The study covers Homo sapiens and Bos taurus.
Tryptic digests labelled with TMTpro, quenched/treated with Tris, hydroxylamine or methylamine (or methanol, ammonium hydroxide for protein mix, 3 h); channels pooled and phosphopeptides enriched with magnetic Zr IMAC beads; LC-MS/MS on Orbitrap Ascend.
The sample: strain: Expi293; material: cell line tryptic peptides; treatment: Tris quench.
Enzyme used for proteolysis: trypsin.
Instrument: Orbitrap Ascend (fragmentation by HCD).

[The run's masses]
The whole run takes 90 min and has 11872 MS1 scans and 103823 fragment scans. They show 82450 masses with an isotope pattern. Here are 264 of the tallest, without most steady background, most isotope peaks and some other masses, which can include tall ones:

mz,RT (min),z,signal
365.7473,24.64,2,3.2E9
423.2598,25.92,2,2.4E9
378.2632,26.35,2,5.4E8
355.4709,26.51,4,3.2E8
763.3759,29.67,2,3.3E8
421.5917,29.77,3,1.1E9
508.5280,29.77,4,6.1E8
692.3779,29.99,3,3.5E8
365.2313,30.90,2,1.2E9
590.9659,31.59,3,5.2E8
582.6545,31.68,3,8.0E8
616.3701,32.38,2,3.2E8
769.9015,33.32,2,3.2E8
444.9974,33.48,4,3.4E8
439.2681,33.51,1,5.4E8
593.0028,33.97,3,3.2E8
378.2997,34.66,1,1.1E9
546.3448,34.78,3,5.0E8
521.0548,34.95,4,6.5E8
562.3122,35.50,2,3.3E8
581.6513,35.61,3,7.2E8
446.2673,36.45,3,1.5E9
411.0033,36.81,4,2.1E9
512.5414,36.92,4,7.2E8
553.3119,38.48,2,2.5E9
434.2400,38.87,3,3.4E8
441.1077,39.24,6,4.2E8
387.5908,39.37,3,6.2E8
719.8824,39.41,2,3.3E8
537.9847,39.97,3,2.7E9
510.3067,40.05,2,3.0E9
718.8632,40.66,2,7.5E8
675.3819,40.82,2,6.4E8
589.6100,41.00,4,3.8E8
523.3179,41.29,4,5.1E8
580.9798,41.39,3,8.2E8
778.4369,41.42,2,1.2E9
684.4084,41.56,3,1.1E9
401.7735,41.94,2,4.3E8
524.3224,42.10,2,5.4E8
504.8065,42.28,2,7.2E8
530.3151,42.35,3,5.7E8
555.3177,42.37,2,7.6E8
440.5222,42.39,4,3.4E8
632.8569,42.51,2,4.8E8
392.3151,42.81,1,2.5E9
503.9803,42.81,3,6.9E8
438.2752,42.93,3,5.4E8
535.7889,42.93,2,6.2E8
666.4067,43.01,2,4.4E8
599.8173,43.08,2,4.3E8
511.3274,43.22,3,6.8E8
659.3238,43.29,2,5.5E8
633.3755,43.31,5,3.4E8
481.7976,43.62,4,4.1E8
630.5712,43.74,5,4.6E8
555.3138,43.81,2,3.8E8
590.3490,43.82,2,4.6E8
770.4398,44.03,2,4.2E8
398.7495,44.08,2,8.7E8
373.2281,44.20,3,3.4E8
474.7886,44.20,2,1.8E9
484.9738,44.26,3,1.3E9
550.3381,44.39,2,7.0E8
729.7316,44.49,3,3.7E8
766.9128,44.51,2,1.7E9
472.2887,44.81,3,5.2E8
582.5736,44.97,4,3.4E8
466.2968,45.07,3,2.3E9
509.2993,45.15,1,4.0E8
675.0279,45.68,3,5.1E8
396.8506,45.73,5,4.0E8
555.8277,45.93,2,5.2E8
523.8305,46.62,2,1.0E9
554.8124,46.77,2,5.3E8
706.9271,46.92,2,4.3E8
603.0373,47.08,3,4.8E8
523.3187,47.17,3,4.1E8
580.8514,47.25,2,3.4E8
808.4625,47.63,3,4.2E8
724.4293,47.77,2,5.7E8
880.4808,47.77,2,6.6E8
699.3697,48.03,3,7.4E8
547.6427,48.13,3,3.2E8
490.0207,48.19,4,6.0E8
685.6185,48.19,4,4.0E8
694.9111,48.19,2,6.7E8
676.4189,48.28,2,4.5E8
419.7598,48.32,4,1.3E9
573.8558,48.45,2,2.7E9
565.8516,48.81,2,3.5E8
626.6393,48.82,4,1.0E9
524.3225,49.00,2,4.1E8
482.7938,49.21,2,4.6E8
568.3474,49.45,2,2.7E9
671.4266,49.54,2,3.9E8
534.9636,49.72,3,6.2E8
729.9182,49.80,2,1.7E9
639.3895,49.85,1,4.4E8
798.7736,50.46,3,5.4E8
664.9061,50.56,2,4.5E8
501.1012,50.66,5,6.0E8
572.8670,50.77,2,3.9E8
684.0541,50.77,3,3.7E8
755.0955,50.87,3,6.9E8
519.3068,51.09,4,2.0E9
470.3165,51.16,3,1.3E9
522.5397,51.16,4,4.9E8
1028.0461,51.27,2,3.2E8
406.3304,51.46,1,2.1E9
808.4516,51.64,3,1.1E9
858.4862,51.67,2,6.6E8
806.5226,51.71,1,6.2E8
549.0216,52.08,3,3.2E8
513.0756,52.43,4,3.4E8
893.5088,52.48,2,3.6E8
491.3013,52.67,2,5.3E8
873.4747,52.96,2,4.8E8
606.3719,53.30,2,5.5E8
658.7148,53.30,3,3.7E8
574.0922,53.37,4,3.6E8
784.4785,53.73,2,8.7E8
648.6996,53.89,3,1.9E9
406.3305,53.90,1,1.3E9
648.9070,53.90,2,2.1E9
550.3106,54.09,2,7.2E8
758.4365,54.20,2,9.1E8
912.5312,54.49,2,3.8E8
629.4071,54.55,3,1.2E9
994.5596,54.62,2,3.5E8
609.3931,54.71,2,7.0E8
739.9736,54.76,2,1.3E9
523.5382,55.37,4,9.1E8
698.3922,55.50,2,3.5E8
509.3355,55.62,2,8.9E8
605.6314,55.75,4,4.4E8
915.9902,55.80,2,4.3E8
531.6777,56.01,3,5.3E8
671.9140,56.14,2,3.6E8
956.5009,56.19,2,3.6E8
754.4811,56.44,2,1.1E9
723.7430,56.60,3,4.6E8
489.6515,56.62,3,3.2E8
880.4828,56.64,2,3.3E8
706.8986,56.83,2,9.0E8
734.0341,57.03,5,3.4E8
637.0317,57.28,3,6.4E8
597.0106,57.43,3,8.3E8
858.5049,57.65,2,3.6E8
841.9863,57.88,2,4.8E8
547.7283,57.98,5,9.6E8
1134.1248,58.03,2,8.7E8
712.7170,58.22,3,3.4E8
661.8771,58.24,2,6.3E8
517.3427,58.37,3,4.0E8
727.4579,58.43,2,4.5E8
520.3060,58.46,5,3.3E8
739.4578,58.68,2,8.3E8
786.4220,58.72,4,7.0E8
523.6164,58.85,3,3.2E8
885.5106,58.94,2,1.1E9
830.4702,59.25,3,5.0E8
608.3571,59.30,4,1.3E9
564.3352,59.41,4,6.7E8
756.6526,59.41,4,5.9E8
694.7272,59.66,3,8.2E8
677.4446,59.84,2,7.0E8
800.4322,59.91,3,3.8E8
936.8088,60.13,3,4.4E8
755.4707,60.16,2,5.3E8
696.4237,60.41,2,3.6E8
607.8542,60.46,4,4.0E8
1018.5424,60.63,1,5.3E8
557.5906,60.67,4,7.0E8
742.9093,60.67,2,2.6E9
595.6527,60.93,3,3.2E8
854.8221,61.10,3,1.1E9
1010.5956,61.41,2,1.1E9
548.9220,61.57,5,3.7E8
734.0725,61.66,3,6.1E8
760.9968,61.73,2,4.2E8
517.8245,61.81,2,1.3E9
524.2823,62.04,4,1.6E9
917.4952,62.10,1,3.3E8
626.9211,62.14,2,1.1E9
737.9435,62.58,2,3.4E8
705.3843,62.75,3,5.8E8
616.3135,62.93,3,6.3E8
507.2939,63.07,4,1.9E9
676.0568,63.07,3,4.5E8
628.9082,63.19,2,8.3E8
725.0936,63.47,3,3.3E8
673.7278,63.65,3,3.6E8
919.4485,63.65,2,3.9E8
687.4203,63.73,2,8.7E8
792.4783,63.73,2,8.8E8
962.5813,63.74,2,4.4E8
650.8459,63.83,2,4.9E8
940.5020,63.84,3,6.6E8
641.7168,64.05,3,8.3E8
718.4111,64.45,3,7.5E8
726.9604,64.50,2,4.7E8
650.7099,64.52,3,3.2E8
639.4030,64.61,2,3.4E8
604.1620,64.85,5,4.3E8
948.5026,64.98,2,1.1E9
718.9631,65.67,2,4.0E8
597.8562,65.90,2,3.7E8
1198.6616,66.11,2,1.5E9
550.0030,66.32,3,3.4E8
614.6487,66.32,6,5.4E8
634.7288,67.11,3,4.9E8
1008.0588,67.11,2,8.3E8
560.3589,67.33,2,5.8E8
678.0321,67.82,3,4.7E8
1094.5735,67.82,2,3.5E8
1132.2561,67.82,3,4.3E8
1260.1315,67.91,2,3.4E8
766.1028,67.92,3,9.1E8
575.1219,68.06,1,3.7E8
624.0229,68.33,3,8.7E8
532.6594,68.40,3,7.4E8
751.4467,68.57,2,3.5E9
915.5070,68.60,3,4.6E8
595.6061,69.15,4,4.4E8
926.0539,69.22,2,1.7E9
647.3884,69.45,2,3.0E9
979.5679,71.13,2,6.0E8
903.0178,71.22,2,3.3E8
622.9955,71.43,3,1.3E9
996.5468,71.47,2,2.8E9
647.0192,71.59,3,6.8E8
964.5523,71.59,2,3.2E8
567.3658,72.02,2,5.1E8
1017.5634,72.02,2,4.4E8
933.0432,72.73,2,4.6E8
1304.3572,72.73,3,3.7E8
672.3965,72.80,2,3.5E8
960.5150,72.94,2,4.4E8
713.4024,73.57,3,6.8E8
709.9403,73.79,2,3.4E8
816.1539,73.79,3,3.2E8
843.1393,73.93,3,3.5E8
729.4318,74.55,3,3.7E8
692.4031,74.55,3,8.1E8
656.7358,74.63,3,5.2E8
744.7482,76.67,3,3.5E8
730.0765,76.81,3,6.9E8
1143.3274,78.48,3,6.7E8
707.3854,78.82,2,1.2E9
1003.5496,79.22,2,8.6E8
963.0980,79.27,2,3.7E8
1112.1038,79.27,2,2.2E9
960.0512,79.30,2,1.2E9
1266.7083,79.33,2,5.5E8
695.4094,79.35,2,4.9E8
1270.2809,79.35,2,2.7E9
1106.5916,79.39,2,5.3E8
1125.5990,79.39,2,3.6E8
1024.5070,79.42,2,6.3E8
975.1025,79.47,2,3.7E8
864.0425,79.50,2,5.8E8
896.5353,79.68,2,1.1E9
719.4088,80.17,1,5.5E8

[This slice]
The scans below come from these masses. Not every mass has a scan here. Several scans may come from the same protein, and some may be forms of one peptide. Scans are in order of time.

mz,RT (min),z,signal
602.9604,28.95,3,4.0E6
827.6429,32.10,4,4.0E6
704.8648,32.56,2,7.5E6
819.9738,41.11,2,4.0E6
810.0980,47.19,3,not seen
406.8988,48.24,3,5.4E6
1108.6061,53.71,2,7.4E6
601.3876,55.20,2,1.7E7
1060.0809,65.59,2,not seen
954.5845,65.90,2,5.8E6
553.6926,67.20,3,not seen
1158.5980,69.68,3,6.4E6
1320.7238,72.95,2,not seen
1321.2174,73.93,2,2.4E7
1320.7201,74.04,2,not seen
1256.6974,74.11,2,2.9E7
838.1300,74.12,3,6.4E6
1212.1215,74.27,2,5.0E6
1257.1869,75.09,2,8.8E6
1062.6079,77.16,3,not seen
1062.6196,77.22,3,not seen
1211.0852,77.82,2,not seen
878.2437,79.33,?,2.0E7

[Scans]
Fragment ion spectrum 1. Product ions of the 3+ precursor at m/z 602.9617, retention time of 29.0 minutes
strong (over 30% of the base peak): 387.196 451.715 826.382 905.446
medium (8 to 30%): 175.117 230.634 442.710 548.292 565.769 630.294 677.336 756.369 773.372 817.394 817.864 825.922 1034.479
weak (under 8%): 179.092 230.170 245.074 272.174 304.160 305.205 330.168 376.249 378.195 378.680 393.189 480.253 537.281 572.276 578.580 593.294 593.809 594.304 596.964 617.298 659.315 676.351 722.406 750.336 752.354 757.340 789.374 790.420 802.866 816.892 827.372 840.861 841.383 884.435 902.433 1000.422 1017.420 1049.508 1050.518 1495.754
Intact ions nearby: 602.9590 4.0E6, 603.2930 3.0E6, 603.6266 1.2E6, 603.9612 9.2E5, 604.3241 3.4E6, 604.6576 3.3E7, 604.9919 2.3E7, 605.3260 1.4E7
Assigned peaks: 175.117: y1 +R; 304.160: y2 +E; 230.634: y3^2+ +R; 773.372: y6 +PSE; 387.196: y6^2+; 902.433: y7 +E; 451.715: y7^2+; 565.769: y9^2+ +ID; 630.294: y10^2+ +E; 376.249: b1 +[TMTpro]-A; 548.292: b3 +GD; 677.336: b4 +E; 790.420: b5 +I; 905.446: b6 +D; 1034.479: b7 +E; 752.354: b11^2+; 816.892: b12^2+ +E; 572.276: y4-17; 659.315: y5-17; 756.369: y6-17; 378.195: y6-18^2+; 378.680: y6-17^2+; 442.710: y7-18^2+; 1000.422: y8-17; 596.964: p-18^3+; 245.074: DE internal
Match: [TMTpro]-AGDEIDEPSERER, probability 99%

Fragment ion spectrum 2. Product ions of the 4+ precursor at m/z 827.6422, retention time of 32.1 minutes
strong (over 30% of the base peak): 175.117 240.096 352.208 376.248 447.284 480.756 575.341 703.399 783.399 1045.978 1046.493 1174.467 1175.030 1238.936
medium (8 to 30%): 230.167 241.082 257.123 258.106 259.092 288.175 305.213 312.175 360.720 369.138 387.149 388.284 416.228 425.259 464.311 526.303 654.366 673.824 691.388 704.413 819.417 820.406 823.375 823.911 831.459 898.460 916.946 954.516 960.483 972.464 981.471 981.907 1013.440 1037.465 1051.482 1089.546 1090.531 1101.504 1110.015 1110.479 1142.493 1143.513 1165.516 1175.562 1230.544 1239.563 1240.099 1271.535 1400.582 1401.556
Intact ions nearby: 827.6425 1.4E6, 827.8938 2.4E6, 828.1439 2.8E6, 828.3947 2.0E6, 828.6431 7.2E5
Assigned peaks: 175.117: y1 +R; 312.175: y2 +H; 425.259: y3 +L; 526.303: y4 +T; 654.366: y5 +Q; 783.399: y6 +E; 1013.440: y8 +DD; 1142.493: y9 +E; 1271.535: y10 +E; 1400.582: y11 +E; 916.946: y12^2+ +K[TMTpro]; 981.471: y13^2+ +E; 1045.978: y14^2+ +E; 1110.015: y15^2+ +Q; 376.248: b1 +[TMTpro]-A; 447.284: b2 +A; 575.341: b3 +Q; 703.399: b4 +Q; 831.459: b5 +Q; 960.483: b6 +E; 1089.546: b7 +E; 972.464: y13-18^2+; 1037.465: y14-17^2+; 1101.504: y15-17^2+; 1165.516: y16-18^2+; 1230.544: y17-17^2+; 823.375: p-17^4+; 240.096: QE-18 internal; 241.082: EE-18 internal; 257.123: QQ internal; 258.106: QE internal; 259.092: EE internal; 369.138: QEE-18 internal; 387.149: QEE internal; 691.388: EEK[TMTpro] internal; 305.213: cleaved tag
Match: [TMTpro]-AAQQQEEQEEK[TMTpro]EEEDDEQTLHR, probability 99%

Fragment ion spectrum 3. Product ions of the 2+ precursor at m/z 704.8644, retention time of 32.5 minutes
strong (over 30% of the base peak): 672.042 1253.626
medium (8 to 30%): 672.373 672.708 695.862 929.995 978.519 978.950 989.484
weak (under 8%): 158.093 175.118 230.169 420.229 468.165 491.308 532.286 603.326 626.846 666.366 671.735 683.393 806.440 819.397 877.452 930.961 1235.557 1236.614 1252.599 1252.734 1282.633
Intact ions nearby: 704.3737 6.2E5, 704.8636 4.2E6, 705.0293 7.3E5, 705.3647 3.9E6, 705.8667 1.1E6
Assigned peaks: 175.118: y1 +R; 532.286: y5; 603.326: y6 +A; 819.397: y8 +SE; 989.484: y10 +GL; 877.452: b6; 158.093: y1-17; 695.862: p-18^2+
Match: [TMTpro]-DGLSEAAAQSR, probability 99%

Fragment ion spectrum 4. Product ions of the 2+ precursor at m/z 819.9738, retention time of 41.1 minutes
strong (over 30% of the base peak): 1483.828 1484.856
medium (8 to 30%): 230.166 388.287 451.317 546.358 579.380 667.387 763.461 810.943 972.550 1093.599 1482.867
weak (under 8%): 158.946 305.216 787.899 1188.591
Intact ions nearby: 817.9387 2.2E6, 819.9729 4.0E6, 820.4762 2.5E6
Assigned peaks: 451.317: y1 +K[TMTpro]; 667.387: y3 +SE; 1093.599: y7; 763.461: y8^2+ +K[TMTpro]; 546.358: b2 +[Acetyl]-AK[TMTpro]; 972.550: b6
Match: [Acetyl]-AK[TMTpro]PLTDSEK[TMTpro], probability 80%

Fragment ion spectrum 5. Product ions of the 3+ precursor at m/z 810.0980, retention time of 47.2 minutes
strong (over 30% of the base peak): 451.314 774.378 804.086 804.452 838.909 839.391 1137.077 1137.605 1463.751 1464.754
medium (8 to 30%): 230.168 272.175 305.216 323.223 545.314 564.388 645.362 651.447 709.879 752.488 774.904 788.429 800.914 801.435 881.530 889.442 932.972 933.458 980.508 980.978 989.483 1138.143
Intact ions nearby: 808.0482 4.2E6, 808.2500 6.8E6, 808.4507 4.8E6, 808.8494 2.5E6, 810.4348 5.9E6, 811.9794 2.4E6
Assigned peaks: 451.314: y1 +K[TMTpro]; 651.447: y3 +SI; 752.488: y4 +T; 881.530: y5 +E; 545.314: b7^2+; 645.362: b9^2+ +AE; 709.879: b10^2+ +E; 838.909: b12^2+ +EE; 889.442: b13^2+ +T; 932.972: b14^2+ +S; 989.483: b15^2+ +I; 980.508: b15-18^2+; 980.978: b15-17^2+; 305.216: cleaved tag
Match: [TMTpro]-SRLEVAEAEEEETSIK[TMTpro], probability 99%

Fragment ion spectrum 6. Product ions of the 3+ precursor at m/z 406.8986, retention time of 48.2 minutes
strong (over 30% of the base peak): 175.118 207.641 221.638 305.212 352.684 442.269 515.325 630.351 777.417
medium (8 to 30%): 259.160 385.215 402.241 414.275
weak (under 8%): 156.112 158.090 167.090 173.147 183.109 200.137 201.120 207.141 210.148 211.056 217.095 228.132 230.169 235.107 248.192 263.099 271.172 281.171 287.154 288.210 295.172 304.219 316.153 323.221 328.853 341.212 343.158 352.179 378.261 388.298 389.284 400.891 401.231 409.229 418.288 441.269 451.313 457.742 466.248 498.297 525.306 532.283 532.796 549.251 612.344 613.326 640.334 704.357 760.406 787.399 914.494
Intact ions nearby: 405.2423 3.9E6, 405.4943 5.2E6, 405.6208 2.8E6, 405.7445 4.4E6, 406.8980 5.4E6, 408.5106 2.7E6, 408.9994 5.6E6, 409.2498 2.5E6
Assigned peaks: 175.118: y1 +R; 402.241: y3 +NL; 515.325: y4 +L; 630.351: y5 +D; 777.417: y6 +F; 442.269: b1 +[TMTpro]-H; 221.638: b1^2+; 295.172: b2^2+ +F; 704.357: b3 +D; 352.684: b3^2+; 409.229: b4^2+ +L; 466.248: b5^2+ +N; 158.090: y1-17; 271.172: y2-17; 385.215: y3-17; 498.297: y4-17; 612.344: y5-18; 613.326: y5-17; 414.275: a1; 400.891: p-18^3+; 200.137: LN-28 internal; 228.132: LN internal; 235.107: FD-28 internal; 263.099: FD internal; 343.158: DLN internal; 305.212: cleaved tag
Match: [TMTpro]-HFDLNLR, probability 99%

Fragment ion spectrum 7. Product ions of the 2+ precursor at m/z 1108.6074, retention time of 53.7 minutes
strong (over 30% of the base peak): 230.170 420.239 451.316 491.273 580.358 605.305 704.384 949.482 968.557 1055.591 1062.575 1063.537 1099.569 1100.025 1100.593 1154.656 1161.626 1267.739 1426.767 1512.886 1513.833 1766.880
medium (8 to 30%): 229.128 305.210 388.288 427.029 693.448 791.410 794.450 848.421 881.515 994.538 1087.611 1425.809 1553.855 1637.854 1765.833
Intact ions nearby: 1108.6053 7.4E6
Assigned peaks: 451.316: y1 +K[TMTpro]; 580.358: y2 +E; 693.448: y3 +L; 881.515: y5 +ST; 968.557: y6 +S; 1055.591: y7 +S; 1154.656: y8 +V; 1267.739: y9 +L; 1425.809: y11 +GT; 420.239: b1 +[TMTpro]-D; 491.273: b2 +A; 605.305: b3 +N; 704.384: b4 +V; 791.410: b5 +S; 848.421: b6 +G; 949.482: b7 +T; 1062.575: b8 +L; 1161.626: b9 +V; 305.210: cleaved tag
Match: [TMTpro]-DANVSGTLVSSSTLEK[TMTpro], probability 99%

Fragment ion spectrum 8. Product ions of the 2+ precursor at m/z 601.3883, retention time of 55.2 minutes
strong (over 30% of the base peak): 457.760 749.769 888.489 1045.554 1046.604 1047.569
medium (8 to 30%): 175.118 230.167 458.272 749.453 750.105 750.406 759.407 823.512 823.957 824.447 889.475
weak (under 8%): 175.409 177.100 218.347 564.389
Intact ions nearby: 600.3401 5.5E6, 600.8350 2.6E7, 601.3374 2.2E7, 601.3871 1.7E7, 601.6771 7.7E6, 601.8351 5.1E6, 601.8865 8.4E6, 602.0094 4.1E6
Assigned peaks: none made
Match: not identified

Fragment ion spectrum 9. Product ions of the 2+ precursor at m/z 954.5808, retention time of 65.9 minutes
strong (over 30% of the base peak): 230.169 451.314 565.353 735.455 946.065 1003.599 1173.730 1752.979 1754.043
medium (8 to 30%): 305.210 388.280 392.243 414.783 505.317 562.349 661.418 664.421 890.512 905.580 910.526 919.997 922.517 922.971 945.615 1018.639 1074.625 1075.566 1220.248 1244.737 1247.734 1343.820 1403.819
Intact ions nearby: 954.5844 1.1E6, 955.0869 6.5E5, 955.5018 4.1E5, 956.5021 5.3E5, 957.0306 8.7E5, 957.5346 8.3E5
Assigned peaks: 451.314: y1 +K[TMTpro]; 565.353: y2 +N; 664.421: y3 +V; 735.455: y4 +A; 905.580: y6 +AV; 1018.639: y7 +L; 1247.734: y9 +TQ; 1403.819: y11 +GV; 392.243: b1 +[TMTpro]-S; 505.317: b2 +L; 562.349: b3 +G; 661.418: b4 +V; 890.512: b6 +TQ; 1003.599: b7 +L; 1074.625: b8 +A; 1173.730: b9 +V; 1244.737: b10 +A; 1343.820: b11 +V; 946.065: p-17^2+; 305.210: cleaved tag
Match: [TMTpro]-SLGVTQLAVAVNK[TMTpro], probability 99%

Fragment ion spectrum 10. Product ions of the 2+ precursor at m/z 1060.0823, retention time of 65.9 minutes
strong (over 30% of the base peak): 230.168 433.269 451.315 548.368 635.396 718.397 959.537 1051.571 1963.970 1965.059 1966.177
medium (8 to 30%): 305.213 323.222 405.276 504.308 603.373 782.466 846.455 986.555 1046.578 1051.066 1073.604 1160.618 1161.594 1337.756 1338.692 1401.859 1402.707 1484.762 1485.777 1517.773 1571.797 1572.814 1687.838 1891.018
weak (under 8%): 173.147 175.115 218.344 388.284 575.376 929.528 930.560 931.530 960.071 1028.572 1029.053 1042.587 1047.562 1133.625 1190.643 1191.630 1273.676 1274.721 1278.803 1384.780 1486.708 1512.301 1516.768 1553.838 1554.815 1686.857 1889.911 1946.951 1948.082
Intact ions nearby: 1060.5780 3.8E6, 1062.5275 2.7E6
Assigned peaks: 451.315: y1 +K[TMTpro]; 548.368: y2 +P; 635.396: y3 +S; 782.466: y4 +F; 929.528: y5 +F; 986.555: y6 +G; 1073.604: y7 +S; 1160.618: y8 +S; 1273.676: y9 +I; 1516.768: y11 +DQ; 1686.857: y13 +AV; 433.269: b1 +[TMTpro]-Q; 504.308: b2 +A; 603.373: b3 +V; 718.397: b4 +D; 846.455: b5 +Q; 959.537: b6 +I; 1046.578: b7 +S; 1190.643: b9 +SG; 1484.762: b11 +FF; 1571.797: b12 +S; 1028.572: b7-18; 405.276: a1; 575.376: a3; 1051.066: p-18^2+; 1051.571: p-17^2+; 305.213: cleaved tag; 1485.777: b11 13C; 1517.773: y11 13C
Match: [TMTpro]-QAVDQISSGFFSPK[TMTpro], probability 99%

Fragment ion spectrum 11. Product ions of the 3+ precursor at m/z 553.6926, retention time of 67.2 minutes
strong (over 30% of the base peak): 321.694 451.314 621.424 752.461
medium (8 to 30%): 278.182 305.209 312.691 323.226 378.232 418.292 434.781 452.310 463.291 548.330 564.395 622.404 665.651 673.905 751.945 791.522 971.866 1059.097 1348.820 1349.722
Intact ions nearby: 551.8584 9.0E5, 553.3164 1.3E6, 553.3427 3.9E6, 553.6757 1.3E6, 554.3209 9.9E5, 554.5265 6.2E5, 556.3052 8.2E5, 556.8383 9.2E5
Assigned peaks: 451.314: y1 +K[TMTpro]; 564.395: y2 +I; 621.424: y3 +G; 791.522: y5 +GL; 418.292: b1 +[TMTpro]-L; 278.182: b2^2+ +H; 321.694: b3^2+ +S; 378.232: b4^2+ +L; 434.781: b5^2+ +I; 463.291: b6^2+ +G; 548.330: b8^2+ +LG; 312.691: b3-18^2+; 305.209: cleaved tag
Match: [TMTpro]-LHSLIGLGIK[TMTpro], probability 99%

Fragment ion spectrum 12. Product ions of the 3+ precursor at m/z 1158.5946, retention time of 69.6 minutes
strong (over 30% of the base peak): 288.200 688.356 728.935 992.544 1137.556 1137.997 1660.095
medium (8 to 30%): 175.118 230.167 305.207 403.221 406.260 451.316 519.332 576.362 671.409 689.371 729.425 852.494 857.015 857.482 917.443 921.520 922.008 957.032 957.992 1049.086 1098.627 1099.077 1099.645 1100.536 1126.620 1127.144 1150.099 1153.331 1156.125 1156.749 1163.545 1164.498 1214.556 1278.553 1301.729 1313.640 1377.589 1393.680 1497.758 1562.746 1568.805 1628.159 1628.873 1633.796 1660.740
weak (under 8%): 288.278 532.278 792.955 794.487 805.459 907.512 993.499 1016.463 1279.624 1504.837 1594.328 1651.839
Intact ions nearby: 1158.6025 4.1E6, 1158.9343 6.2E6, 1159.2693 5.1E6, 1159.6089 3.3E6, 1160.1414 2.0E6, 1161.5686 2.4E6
Assigned peaks: 175.118: y1 +R; 288.200: y2 +L; 403.221: y3 +D; 532.278: y4 +E; 688.356: y6 +GV; 917.443: y8 +ND; 1163.545: y10 +M[Oxidation]V; 1278.553: y11 +D; 406.260: b1 +[TMTpro]-T; 576.362: b3 +LG; 852.494: b5 +LY; 671.409: b7^2+ +GK[TMTpro]; 728.935: b8^2+ +D; 792.955: b9^2+ +Q; 921.520: b11^2+ +QE; 957.032: b12^2+ +A; 992.544: b13^2+ +A; 1049.086: b14^2+ +L; 1098.627: b15^2+ +V; 1156.125: b16^2+ +D; 1214.556: y11-64
Match: [TMTpro]-TLGLYGK[TMTpro]DQQEAALVDM[Oxidation]VNDGVEDLR, probability 99%

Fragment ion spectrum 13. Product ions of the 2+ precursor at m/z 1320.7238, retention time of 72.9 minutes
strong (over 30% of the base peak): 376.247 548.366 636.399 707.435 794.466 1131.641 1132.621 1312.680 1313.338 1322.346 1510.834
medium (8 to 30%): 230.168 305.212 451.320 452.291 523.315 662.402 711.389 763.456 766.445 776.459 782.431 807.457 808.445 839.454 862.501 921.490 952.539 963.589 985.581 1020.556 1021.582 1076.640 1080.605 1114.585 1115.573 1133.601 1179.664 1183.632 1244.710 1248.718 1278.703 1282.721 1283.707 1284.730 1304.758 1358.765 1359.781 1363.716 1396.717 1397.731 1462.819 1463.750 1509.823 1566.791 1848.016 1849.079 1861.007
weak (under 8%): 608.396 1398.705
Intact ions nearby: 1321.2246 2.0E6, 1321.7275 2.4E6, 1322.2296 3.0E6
Assigned peaks: 807.457: y5; 921.490: y6 +N; 1131.641: y8 +PI; 1244.710: y9 +L; 1358.765: y10 +N; 376.247: b1 +[TMTpro]-A; 523.315: b2 +F; 636.399: b3 +L; 707.435: b4 +A; 794.466: b5 +S; 1020.556: b7 +PE; 1183.632: b8 +Y; 1282.721: b9 +V; 1396.717: b10 +N; 1509.823: b11 +L; 776.459: b5-18; 608.396: a3; 305.212: cleaved tag; 1397.731: b10 13C
Match: [TMTpro]-AFLASPEYVNLPINGNGK[TMTpro]Q, probability 98%

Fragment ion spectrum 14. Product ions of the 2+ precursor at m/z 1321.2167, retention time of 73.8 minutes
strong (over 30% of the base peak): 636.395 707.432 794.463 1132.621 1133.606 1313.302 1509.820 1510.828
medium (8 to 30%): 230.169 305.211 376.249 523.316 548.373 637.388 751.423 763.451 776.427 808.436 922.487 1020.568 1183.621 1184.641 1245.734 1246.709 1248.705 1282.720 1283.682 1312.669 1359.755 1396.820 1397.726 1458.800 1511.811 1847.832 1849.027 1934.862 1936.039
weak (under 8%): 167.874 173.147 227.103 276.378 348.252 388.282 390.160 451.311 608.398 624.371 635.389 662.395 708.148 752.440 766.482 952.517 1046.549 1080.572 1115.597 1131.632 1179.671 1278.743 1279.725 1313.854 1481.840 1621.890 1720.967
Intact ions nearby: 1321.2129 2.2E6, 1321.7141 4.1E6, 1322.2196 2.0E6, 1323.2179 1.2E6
Relative to scan 13, this peptide measures about 0.99 Da heavier. The peaks in common include scan 13's b2, b3, b4, b5, b7, b8, b9 and b11. Moved by the same mass: that scan's y5 to 808.436, y6 to 922.487, y8 to 1132.621, y10 to 1359.755.
Assigned peaks: 637.388: y3 +GK[TMTpro]Q[Deamidated]; 751.423: y4 +N; 808.436: y5 +G; 922.487: y6 +N; 1132.621: y8 +PI; 1245.734: y9 +L; 1359.755: y10 +N; 1458.800: y11 +V; 1621.890: y12 +Y; 1133.606: y18^2+; 376.249: b1 +[TMTpro]-A; 523.316: b2 +F; 636.395: b3 +L; 707.432: b4 +A; 794.463: b5 +S; 1020.568: b7 +PE; 1183.621: b8 +Y; 1282.720: b9 +V; 1509.820: b11 +NL; 1115.597: y8-17; 348.252: a1; 608.398: a3; 227.103: PE internal; 305.211: cleaved tag; 1510.828: b11 13C
Match: [TMTpro]-AFLASPEYVNLPINGNGK[TMTpro]Q[Deamidated], probability 80% / [TMTpro]-AFLASPEYVNLPINGN[Deamidated]GK[TMTpro]Q, probability 15%
The peaks do not settle the modification site.

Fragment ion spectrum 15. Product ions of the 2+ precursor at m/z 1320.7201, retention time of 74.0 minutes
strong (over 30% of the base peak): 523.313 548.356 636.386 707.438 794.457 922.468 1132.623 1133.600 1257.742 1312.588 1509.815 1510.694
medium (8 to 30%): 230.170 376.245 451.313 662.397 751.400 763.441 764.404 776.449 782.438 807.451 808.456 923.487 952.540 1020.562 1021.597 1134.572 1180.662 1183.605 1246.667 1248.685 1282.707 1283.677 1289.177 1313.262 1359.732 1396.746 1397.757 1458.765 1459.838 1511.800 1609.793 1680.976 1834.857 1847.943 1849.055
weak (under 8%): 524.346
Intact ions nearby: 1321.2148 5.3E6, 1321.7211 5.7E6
The same precursor as scan 13. Recurring here: scan 13's b2, b4, b5, b7, b9, b10, b11 and y5.
Assigned peaks: 636.386: y3 +GK[TMTpro]Q; 807.451: y5 +GN; 376.245: b1 +[TMTpro]-A; 523.313: b2 +F; 707.438: b4 +LA; 794.457: b5 +S; 1020.562: b7 +PE; 1183.605: b8 +Y; 1282.707: b9 +V; 1396.746: b10 +N; 1509.815: b11 +L; 776.449: b5-18; 1397.757: b10 13C
Match: [TMTpro]-AFLASPEYVNLPINGNGK[TMTpro]Q, probability 90%

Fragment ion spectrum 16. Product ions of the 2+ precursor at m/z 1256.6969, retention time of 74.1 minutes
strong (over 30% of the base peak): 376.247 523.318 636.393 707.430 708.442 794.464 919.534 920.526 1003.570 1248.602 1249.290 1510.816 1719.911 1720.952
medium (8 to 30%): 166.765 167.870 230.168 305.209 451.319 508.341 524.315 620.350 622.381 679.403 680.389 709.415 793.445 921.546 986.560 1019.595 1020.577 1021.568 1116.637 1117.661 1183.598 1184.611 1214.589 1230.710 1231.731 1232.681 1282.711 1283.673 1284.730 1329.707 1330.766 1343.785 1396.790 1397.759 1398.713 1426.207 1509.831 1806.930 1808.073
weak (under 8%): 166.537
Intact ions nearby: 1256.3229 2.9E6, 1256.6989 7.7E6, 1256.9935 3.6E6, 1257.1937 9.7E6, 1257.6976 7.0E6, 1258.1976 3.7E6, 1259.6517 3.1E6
Against scan 15, this peptide measures about 128.05 Da lighter. The peaks in common include scan 15's b1, b2, b4, b5, b7, b9 and b11. Shifted by that mass: that scan's y3 to 508.341 (y2 here), y5 to 679.403 (y4 here).
Assigned peaks: 451.319: y1 +K[TMTpro]; 508.341: y2 +G; 622.381: y3 +N; 679.403: y4 +G; 793.445: y5 +N; 1003.570: y7 +PI; 1230.710: y9 +NL; 376.247: b1 +[TMTpro]-A; 523.318: b2 +F; 636.393: b3 +L; 707.430: b4 +A; 794.464: b5 +S; 1020.577: b7 +PE; 1282.711: b9 +YV; 1509.831: b11 +NL; 986.560: y7-17
Match: [TMTpro]-AFLASPEYVNLPINGNGK[TMTpro], probability 99%

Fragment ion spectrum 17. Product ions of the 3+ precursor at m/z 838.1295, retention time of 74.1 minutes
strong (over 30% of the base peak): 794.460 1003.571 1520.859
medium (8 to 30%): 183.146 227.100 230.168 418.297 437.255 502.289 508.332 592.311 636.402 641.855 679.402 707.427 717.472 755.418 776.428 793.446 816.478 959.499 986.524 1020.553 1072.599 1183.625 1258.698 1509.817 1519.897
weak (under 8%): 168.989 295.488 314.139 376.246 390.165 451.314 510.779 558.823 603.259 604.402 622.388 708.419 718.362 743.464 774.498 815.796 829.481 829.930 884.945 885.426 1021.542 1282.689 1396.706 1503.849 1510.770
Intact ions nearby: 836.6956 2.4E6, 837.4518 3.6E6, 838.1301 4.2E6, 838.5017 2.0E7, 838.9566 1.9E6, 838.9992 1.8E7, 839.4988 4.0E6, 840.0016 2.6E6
The same neutral mass as scan 16, in a different charge state and at about the same time. Recurring here: that scan's b9, b11, y1, y2, y3, y4, y5 and y7.
Assigned peaks: 451.314: y1 +K[TMTpro]; 508.332: y2 +G; 622.388: y3 +N; 679.402: y4 +G; 793.446: y5 +N; 1003.571: y7 +PI; 502.289: y7^2+; 558.823: y8^2+ +L; 376.246: b1 +[TMTpro]-A; 636.402: b3 +FL; 707.427: b4 +A; 794.460: b5 +S; 1020.553: b7 +PE; 1183.625: b8 +Y; 1282.689: b9 +V; 1396.706: b10 +N; 1509.817: b11 +L; 776.428: y5-17; 986.524: y16-18^2+
Match: [TMTpro]-AFLASPEYVNLPINGNGK[TMTpro], probability 99%
Probably co-isolated: [TMTpro]-LSVLGAITSVQQR, charge 2, m/z 838.50; its peaks: 717.472: b4; 774.498: b5; 1072.599: y10; 1258.698: y12

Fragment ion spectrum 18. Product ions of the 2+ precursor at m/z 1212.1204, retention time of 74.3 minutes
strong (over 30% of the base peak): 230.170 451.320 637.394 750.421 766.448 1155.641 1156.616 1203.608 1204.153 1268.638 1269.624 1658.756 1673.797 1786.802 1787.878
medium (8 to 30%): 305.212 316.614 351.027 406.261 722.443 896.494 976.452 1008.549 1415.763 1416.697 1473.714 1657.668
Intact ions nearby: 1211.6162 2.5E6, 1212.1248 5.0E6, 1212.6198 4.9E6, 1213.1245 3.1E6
Assigned peaks: 451.320: y1 +K[TMTpro]; 637.394: y2 +W; 766.448: y3 +E; 1008.549: y5 +LE; 1155.641: y6 +F; 406.261: b1 +[TMTpro]-T; 750.421: b5; 1268.638: b11; 1203.608: p-17^2+; 305.212: cleaved tag
Match: [TMTpro]-TSSGLGGSTTDFLEEWK[TMTpro], probability 90%

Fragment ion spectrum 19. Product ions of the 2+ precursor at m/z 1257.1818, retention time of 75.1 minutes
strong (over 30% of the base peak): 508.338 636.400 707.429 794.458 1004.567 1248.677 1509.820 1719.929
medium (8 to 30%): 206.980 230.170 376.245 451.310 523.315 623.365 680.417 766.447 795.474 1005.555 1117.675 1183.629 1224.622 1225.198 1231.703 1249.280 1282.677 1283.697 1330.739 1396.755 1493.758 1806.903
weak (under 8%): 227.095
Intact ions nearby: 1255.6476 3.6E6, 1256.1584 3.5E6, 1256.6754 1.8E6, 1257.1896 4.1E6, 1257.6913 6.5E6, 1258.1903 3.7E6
Against scan 16, this peptide measures about 0.97 Da heavier. Shared peaks include that scan's b1, b2, b3, b4, b5, b11, y1 and y2. Shifted by that mass: that scan's y3 to 623.365, y9 to 1231.703.
Assigned peaks: 451.310: y1 +K[TMTpro]; 508.338: y2 +G; 623.365: y3 +N[Deamidated]; 1004.567: y7; 1117.675: y8 +L; 1231.703: y9 +N; 1330.739: y10 +V; 1719.929: y13 +PEY; 376.245: b1 +[TMTpro]-A; 523.315: b2 +F; 636.400: b3 +L; 707.429: b4 +A; 794.458: b5 +S; 1183.629: b8 +PEY; 1282.677: b9 +V; 1396.755: b10 +N; 1509.820: b11 +L; 1248.677: p-17^2+
Match: [TMTpro]-AFLASPEYVNLPINGN[Deamidated]GK[TMTpro], probability 98%

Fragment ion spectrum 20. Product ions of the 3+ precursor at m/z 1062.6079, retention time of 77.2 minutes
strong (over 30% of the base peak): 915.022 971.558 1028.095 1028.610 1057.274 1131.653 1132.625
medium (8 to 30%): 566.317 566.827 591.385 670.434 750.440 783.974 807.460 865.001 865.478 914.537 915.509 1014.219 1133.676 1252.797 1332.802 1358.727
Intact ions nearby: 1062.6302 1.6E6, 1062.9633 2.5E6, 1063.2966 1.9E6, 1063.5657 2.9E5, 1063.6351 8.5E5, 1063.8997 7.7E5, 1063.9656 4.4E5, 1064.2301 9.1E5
Relative to scan 13, this peptide measures about 545.37 Da heavier. The peaks in common include scan 13's y5 and y8. Shifted by that mass: that scan's b4 to 1252.797 (b6 here).
Assigned peaks: 750.440: y4; 807.460: y5 +G; 1131.653: y8 +PIN; 566.317: y8^2+; 591.385: b5^2+; 1252.797: b6 +A; 670.434: b7^2+ +S; 865.001: b10^2+ +PEY; 914.537: b11^2+ +V; 971.558: b12^2+ +N; 1028.095: b13^2+ +L
Match: [TMTpro]-LK[TMTpro]AFLASPEYVNLPINGNGK[TMTpro]Q, probability 90%

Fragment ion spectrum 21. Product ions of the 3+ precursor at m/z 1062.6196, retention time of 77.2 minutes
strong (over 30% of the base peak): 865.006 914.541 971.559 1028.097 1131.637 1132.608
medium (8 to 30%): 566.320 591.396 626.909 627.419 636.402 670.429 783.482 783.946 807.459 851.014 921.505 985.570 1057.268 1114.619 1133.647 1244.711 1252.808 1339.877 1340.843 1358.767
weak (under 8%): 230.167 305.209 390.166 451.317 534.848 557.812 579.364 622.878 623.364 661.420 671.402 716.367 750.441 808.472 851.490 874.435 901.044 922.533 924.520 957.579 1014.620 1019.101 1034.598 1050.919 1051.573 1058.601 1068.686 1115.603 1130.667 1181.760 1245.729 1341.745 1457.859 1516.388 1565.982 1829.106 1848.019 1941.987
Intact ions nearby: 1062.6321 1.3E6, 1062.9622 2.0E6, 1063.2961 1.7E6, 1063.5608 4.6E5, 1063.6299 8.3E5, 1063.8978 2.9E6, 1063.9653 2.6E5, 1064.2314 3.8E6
The same precursor as scan 20 and at about the same time. Recurring here: that scan's b10^2+, b11^2+, b12^2+, b13^2+, y4, y5, y8 and y8^2+.
Assigned peaks: 579.364: y2 +K[TMTpro]Q; 636.402: y3 +G; 750.441: y4 +N; 807.459: y5 +G; 921.505: y6 +N; 1034.598: y7 +I; 1131.637: y8 +P; 566.320: y8^2+; 1244.711: y9 +L; 622.878: y9^2+; 1358.767: y10 +N; 1457.859: y11 +V; 1068.686: b4; 534.848: b4^2+; 1181.760: b5 +L; 591.396: b5^2+; 1252.808: b6 +A; 626.909: b6^2+; 1339.877: b7 +S; 670.429: b7^2+; 1565.982: b9 +PE; 783.482: b9^2+; 865.006: b10^2+ +Y; 914.541: b11^2+ +V; 971.559: b12^2+ +N; 1028.097: b13^2+ +L; 1114.619: y8-17; 557.812: y8-17^2+; 1341.745: y10-17; 661.420: b7-18^2+; 1019.101: b13-18^2+; 390.166: PEY internal
Match: [TMTpro]-LK[TMTpro]AFLASPEYVNLPINGNGK[TMTpro]Q, probability 99%

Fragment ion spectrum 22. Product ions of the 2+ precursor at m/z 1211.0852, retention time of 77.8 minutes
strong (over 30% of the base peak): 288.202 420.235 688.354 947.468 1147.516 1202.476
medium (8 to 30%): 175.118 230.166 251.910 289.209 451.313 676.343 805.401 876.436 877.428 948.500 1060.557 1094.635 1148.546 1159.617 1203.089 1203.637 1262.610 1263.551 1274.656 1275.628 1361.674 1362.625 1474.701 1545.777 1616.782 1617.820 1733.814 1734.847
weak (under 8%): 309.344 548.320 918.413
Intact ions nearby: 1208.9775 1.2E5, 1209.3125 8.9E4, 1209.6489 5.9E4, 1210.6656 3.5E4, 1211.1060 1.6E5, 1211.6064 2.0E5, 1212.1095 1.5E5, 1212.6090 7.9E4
Relative to scan 12, this peptide measures about 1052.61 Da lighter. Recurring here: scan 12's y1, y2 and y6.
Assigned peaks: 175.118: y1 +R; 288.202: y2 +L; 688.354: y6; 1147.516: y10; 1474.701: y13 +LVD; 1545.777: y14 +A; 1616.782: y15 +A; 420.235: b1 +[TMTpro]-D; 676.343: b3 +QQ; 805.401: b4 +E; 876.436: b5 +A; 947.468: b6 +A; 1060.557: b7 +L; 1159.617: b8 +V; 1274.656: b9 +D; 1733.814: b13
Match: [TMTpro]-DQQEAALVDMVNDGVEDLR, probability 99%

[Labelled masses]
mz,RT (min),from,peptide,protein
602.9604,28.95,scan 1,[TMTpro]-AGDEIDEPSERER,ZNF512
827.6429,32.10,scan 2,[TMTpro]-AAQQQEEQEEK[TMTpro]EEEDDEQTLHR,IGBP1
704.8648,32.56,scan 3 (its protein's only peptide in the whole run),[TMTpro]-DGLSEAAAQSR,COASY (or a close relative) (rests on one peptide)
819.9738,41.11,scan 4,[Acetyl]-AK[TMTpro]PLTDSEK[TMTpro] (uncertain),"PYGB, if the peptide is right"
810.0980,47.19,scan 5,[TMTpro]-SRLEVAEAEEEETSIK[TMTpro],WDR46
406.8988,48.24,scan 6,[TMTpro]-HFDLNLR,WDR46
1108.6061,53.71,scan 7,[TMTpro]-DANVSGTLVSSSTLEK[TMTpro],PAWR
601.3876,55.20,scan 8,not assigned,-
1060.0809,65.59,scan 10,[TMTpro]-QAVDQISSGFFSPK[TMTpro],PYGB
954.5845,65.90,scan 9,[TMTpro]-SLGVTQLAVAVNK[TMTpro],HBS1L
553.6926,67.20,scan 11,[TMTpro]-LHSLIGLGIK[TMTpro],NOL8
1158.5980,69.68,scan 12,[TMTpro]-TLGLYGK[TMTpro]DQQEAALVDM[Oxidation]VNDGVEDLR,GSTP1
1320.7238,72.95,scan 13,[TMTpro]-AFLASPEYVNLPINGNGK[TMTpro]Q,GSTP1
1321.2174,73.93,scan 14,[TMTpro]-AFLASPEYVNLPINGNGK[TMTpro]Q[Deamidated] (site uncertain),GSTP1
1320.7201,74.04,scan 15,[TMTpro]-AFLASPEYVNLPINGNGK[TMTpro]Q,GSTP1
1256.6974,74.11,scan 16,[TMTpro]-AFLASPEYVNLPINGNGK[TMTpro],GSTP1
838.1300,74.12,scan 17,[TMTpro]-AFLASPEYVNLPINGNGK[TMTpro],GSTP1
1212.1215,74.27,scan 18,[TMTpro]-TSSGLGGSTTDFLEEWK[TMTpro],PAWR
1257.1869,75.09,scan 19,[TMTpro]-AFLASPEYVNLPINGN[Deamidated]GK[TMTpro],GSTP1
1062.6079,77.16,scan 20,[TMTpro]-LK[TMTpro]AFLASPEYVNLPINGNGK[TMTpro]Q,GSTP1
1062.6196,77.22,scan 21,[TMTpro]-LK[TMTpro]AFLASPEYVNLPINGNGK[TMTpro]Q,GSTP1
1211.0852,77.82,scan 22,[TMTpro]-DQQEAALVDMVNDGVEDLR,GSTP1
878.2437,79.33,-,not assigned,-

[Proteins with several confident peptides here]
- Scans 5 and 6: 2 peptides of WD repeat-containing protein 46 (WDR46, O15213). These scans cover residues 130-145 and 188-194 of its 610 residues.
- Scans 7 and 18: 2 peptides of PRKC apoptosis WT1 regulator protein (PAWR, Q96IZ0). These scans cover residues 8-24 and 255-270 of its 340 residues.
- Scans 12, 13, 14, 15, 16, 17, 19, 20, 21 and 22: 5 peptides of Glutathione S-transferase P (GSTP1, P09211). These scans cover residues 76-101 and 190-210 of its 210 residues.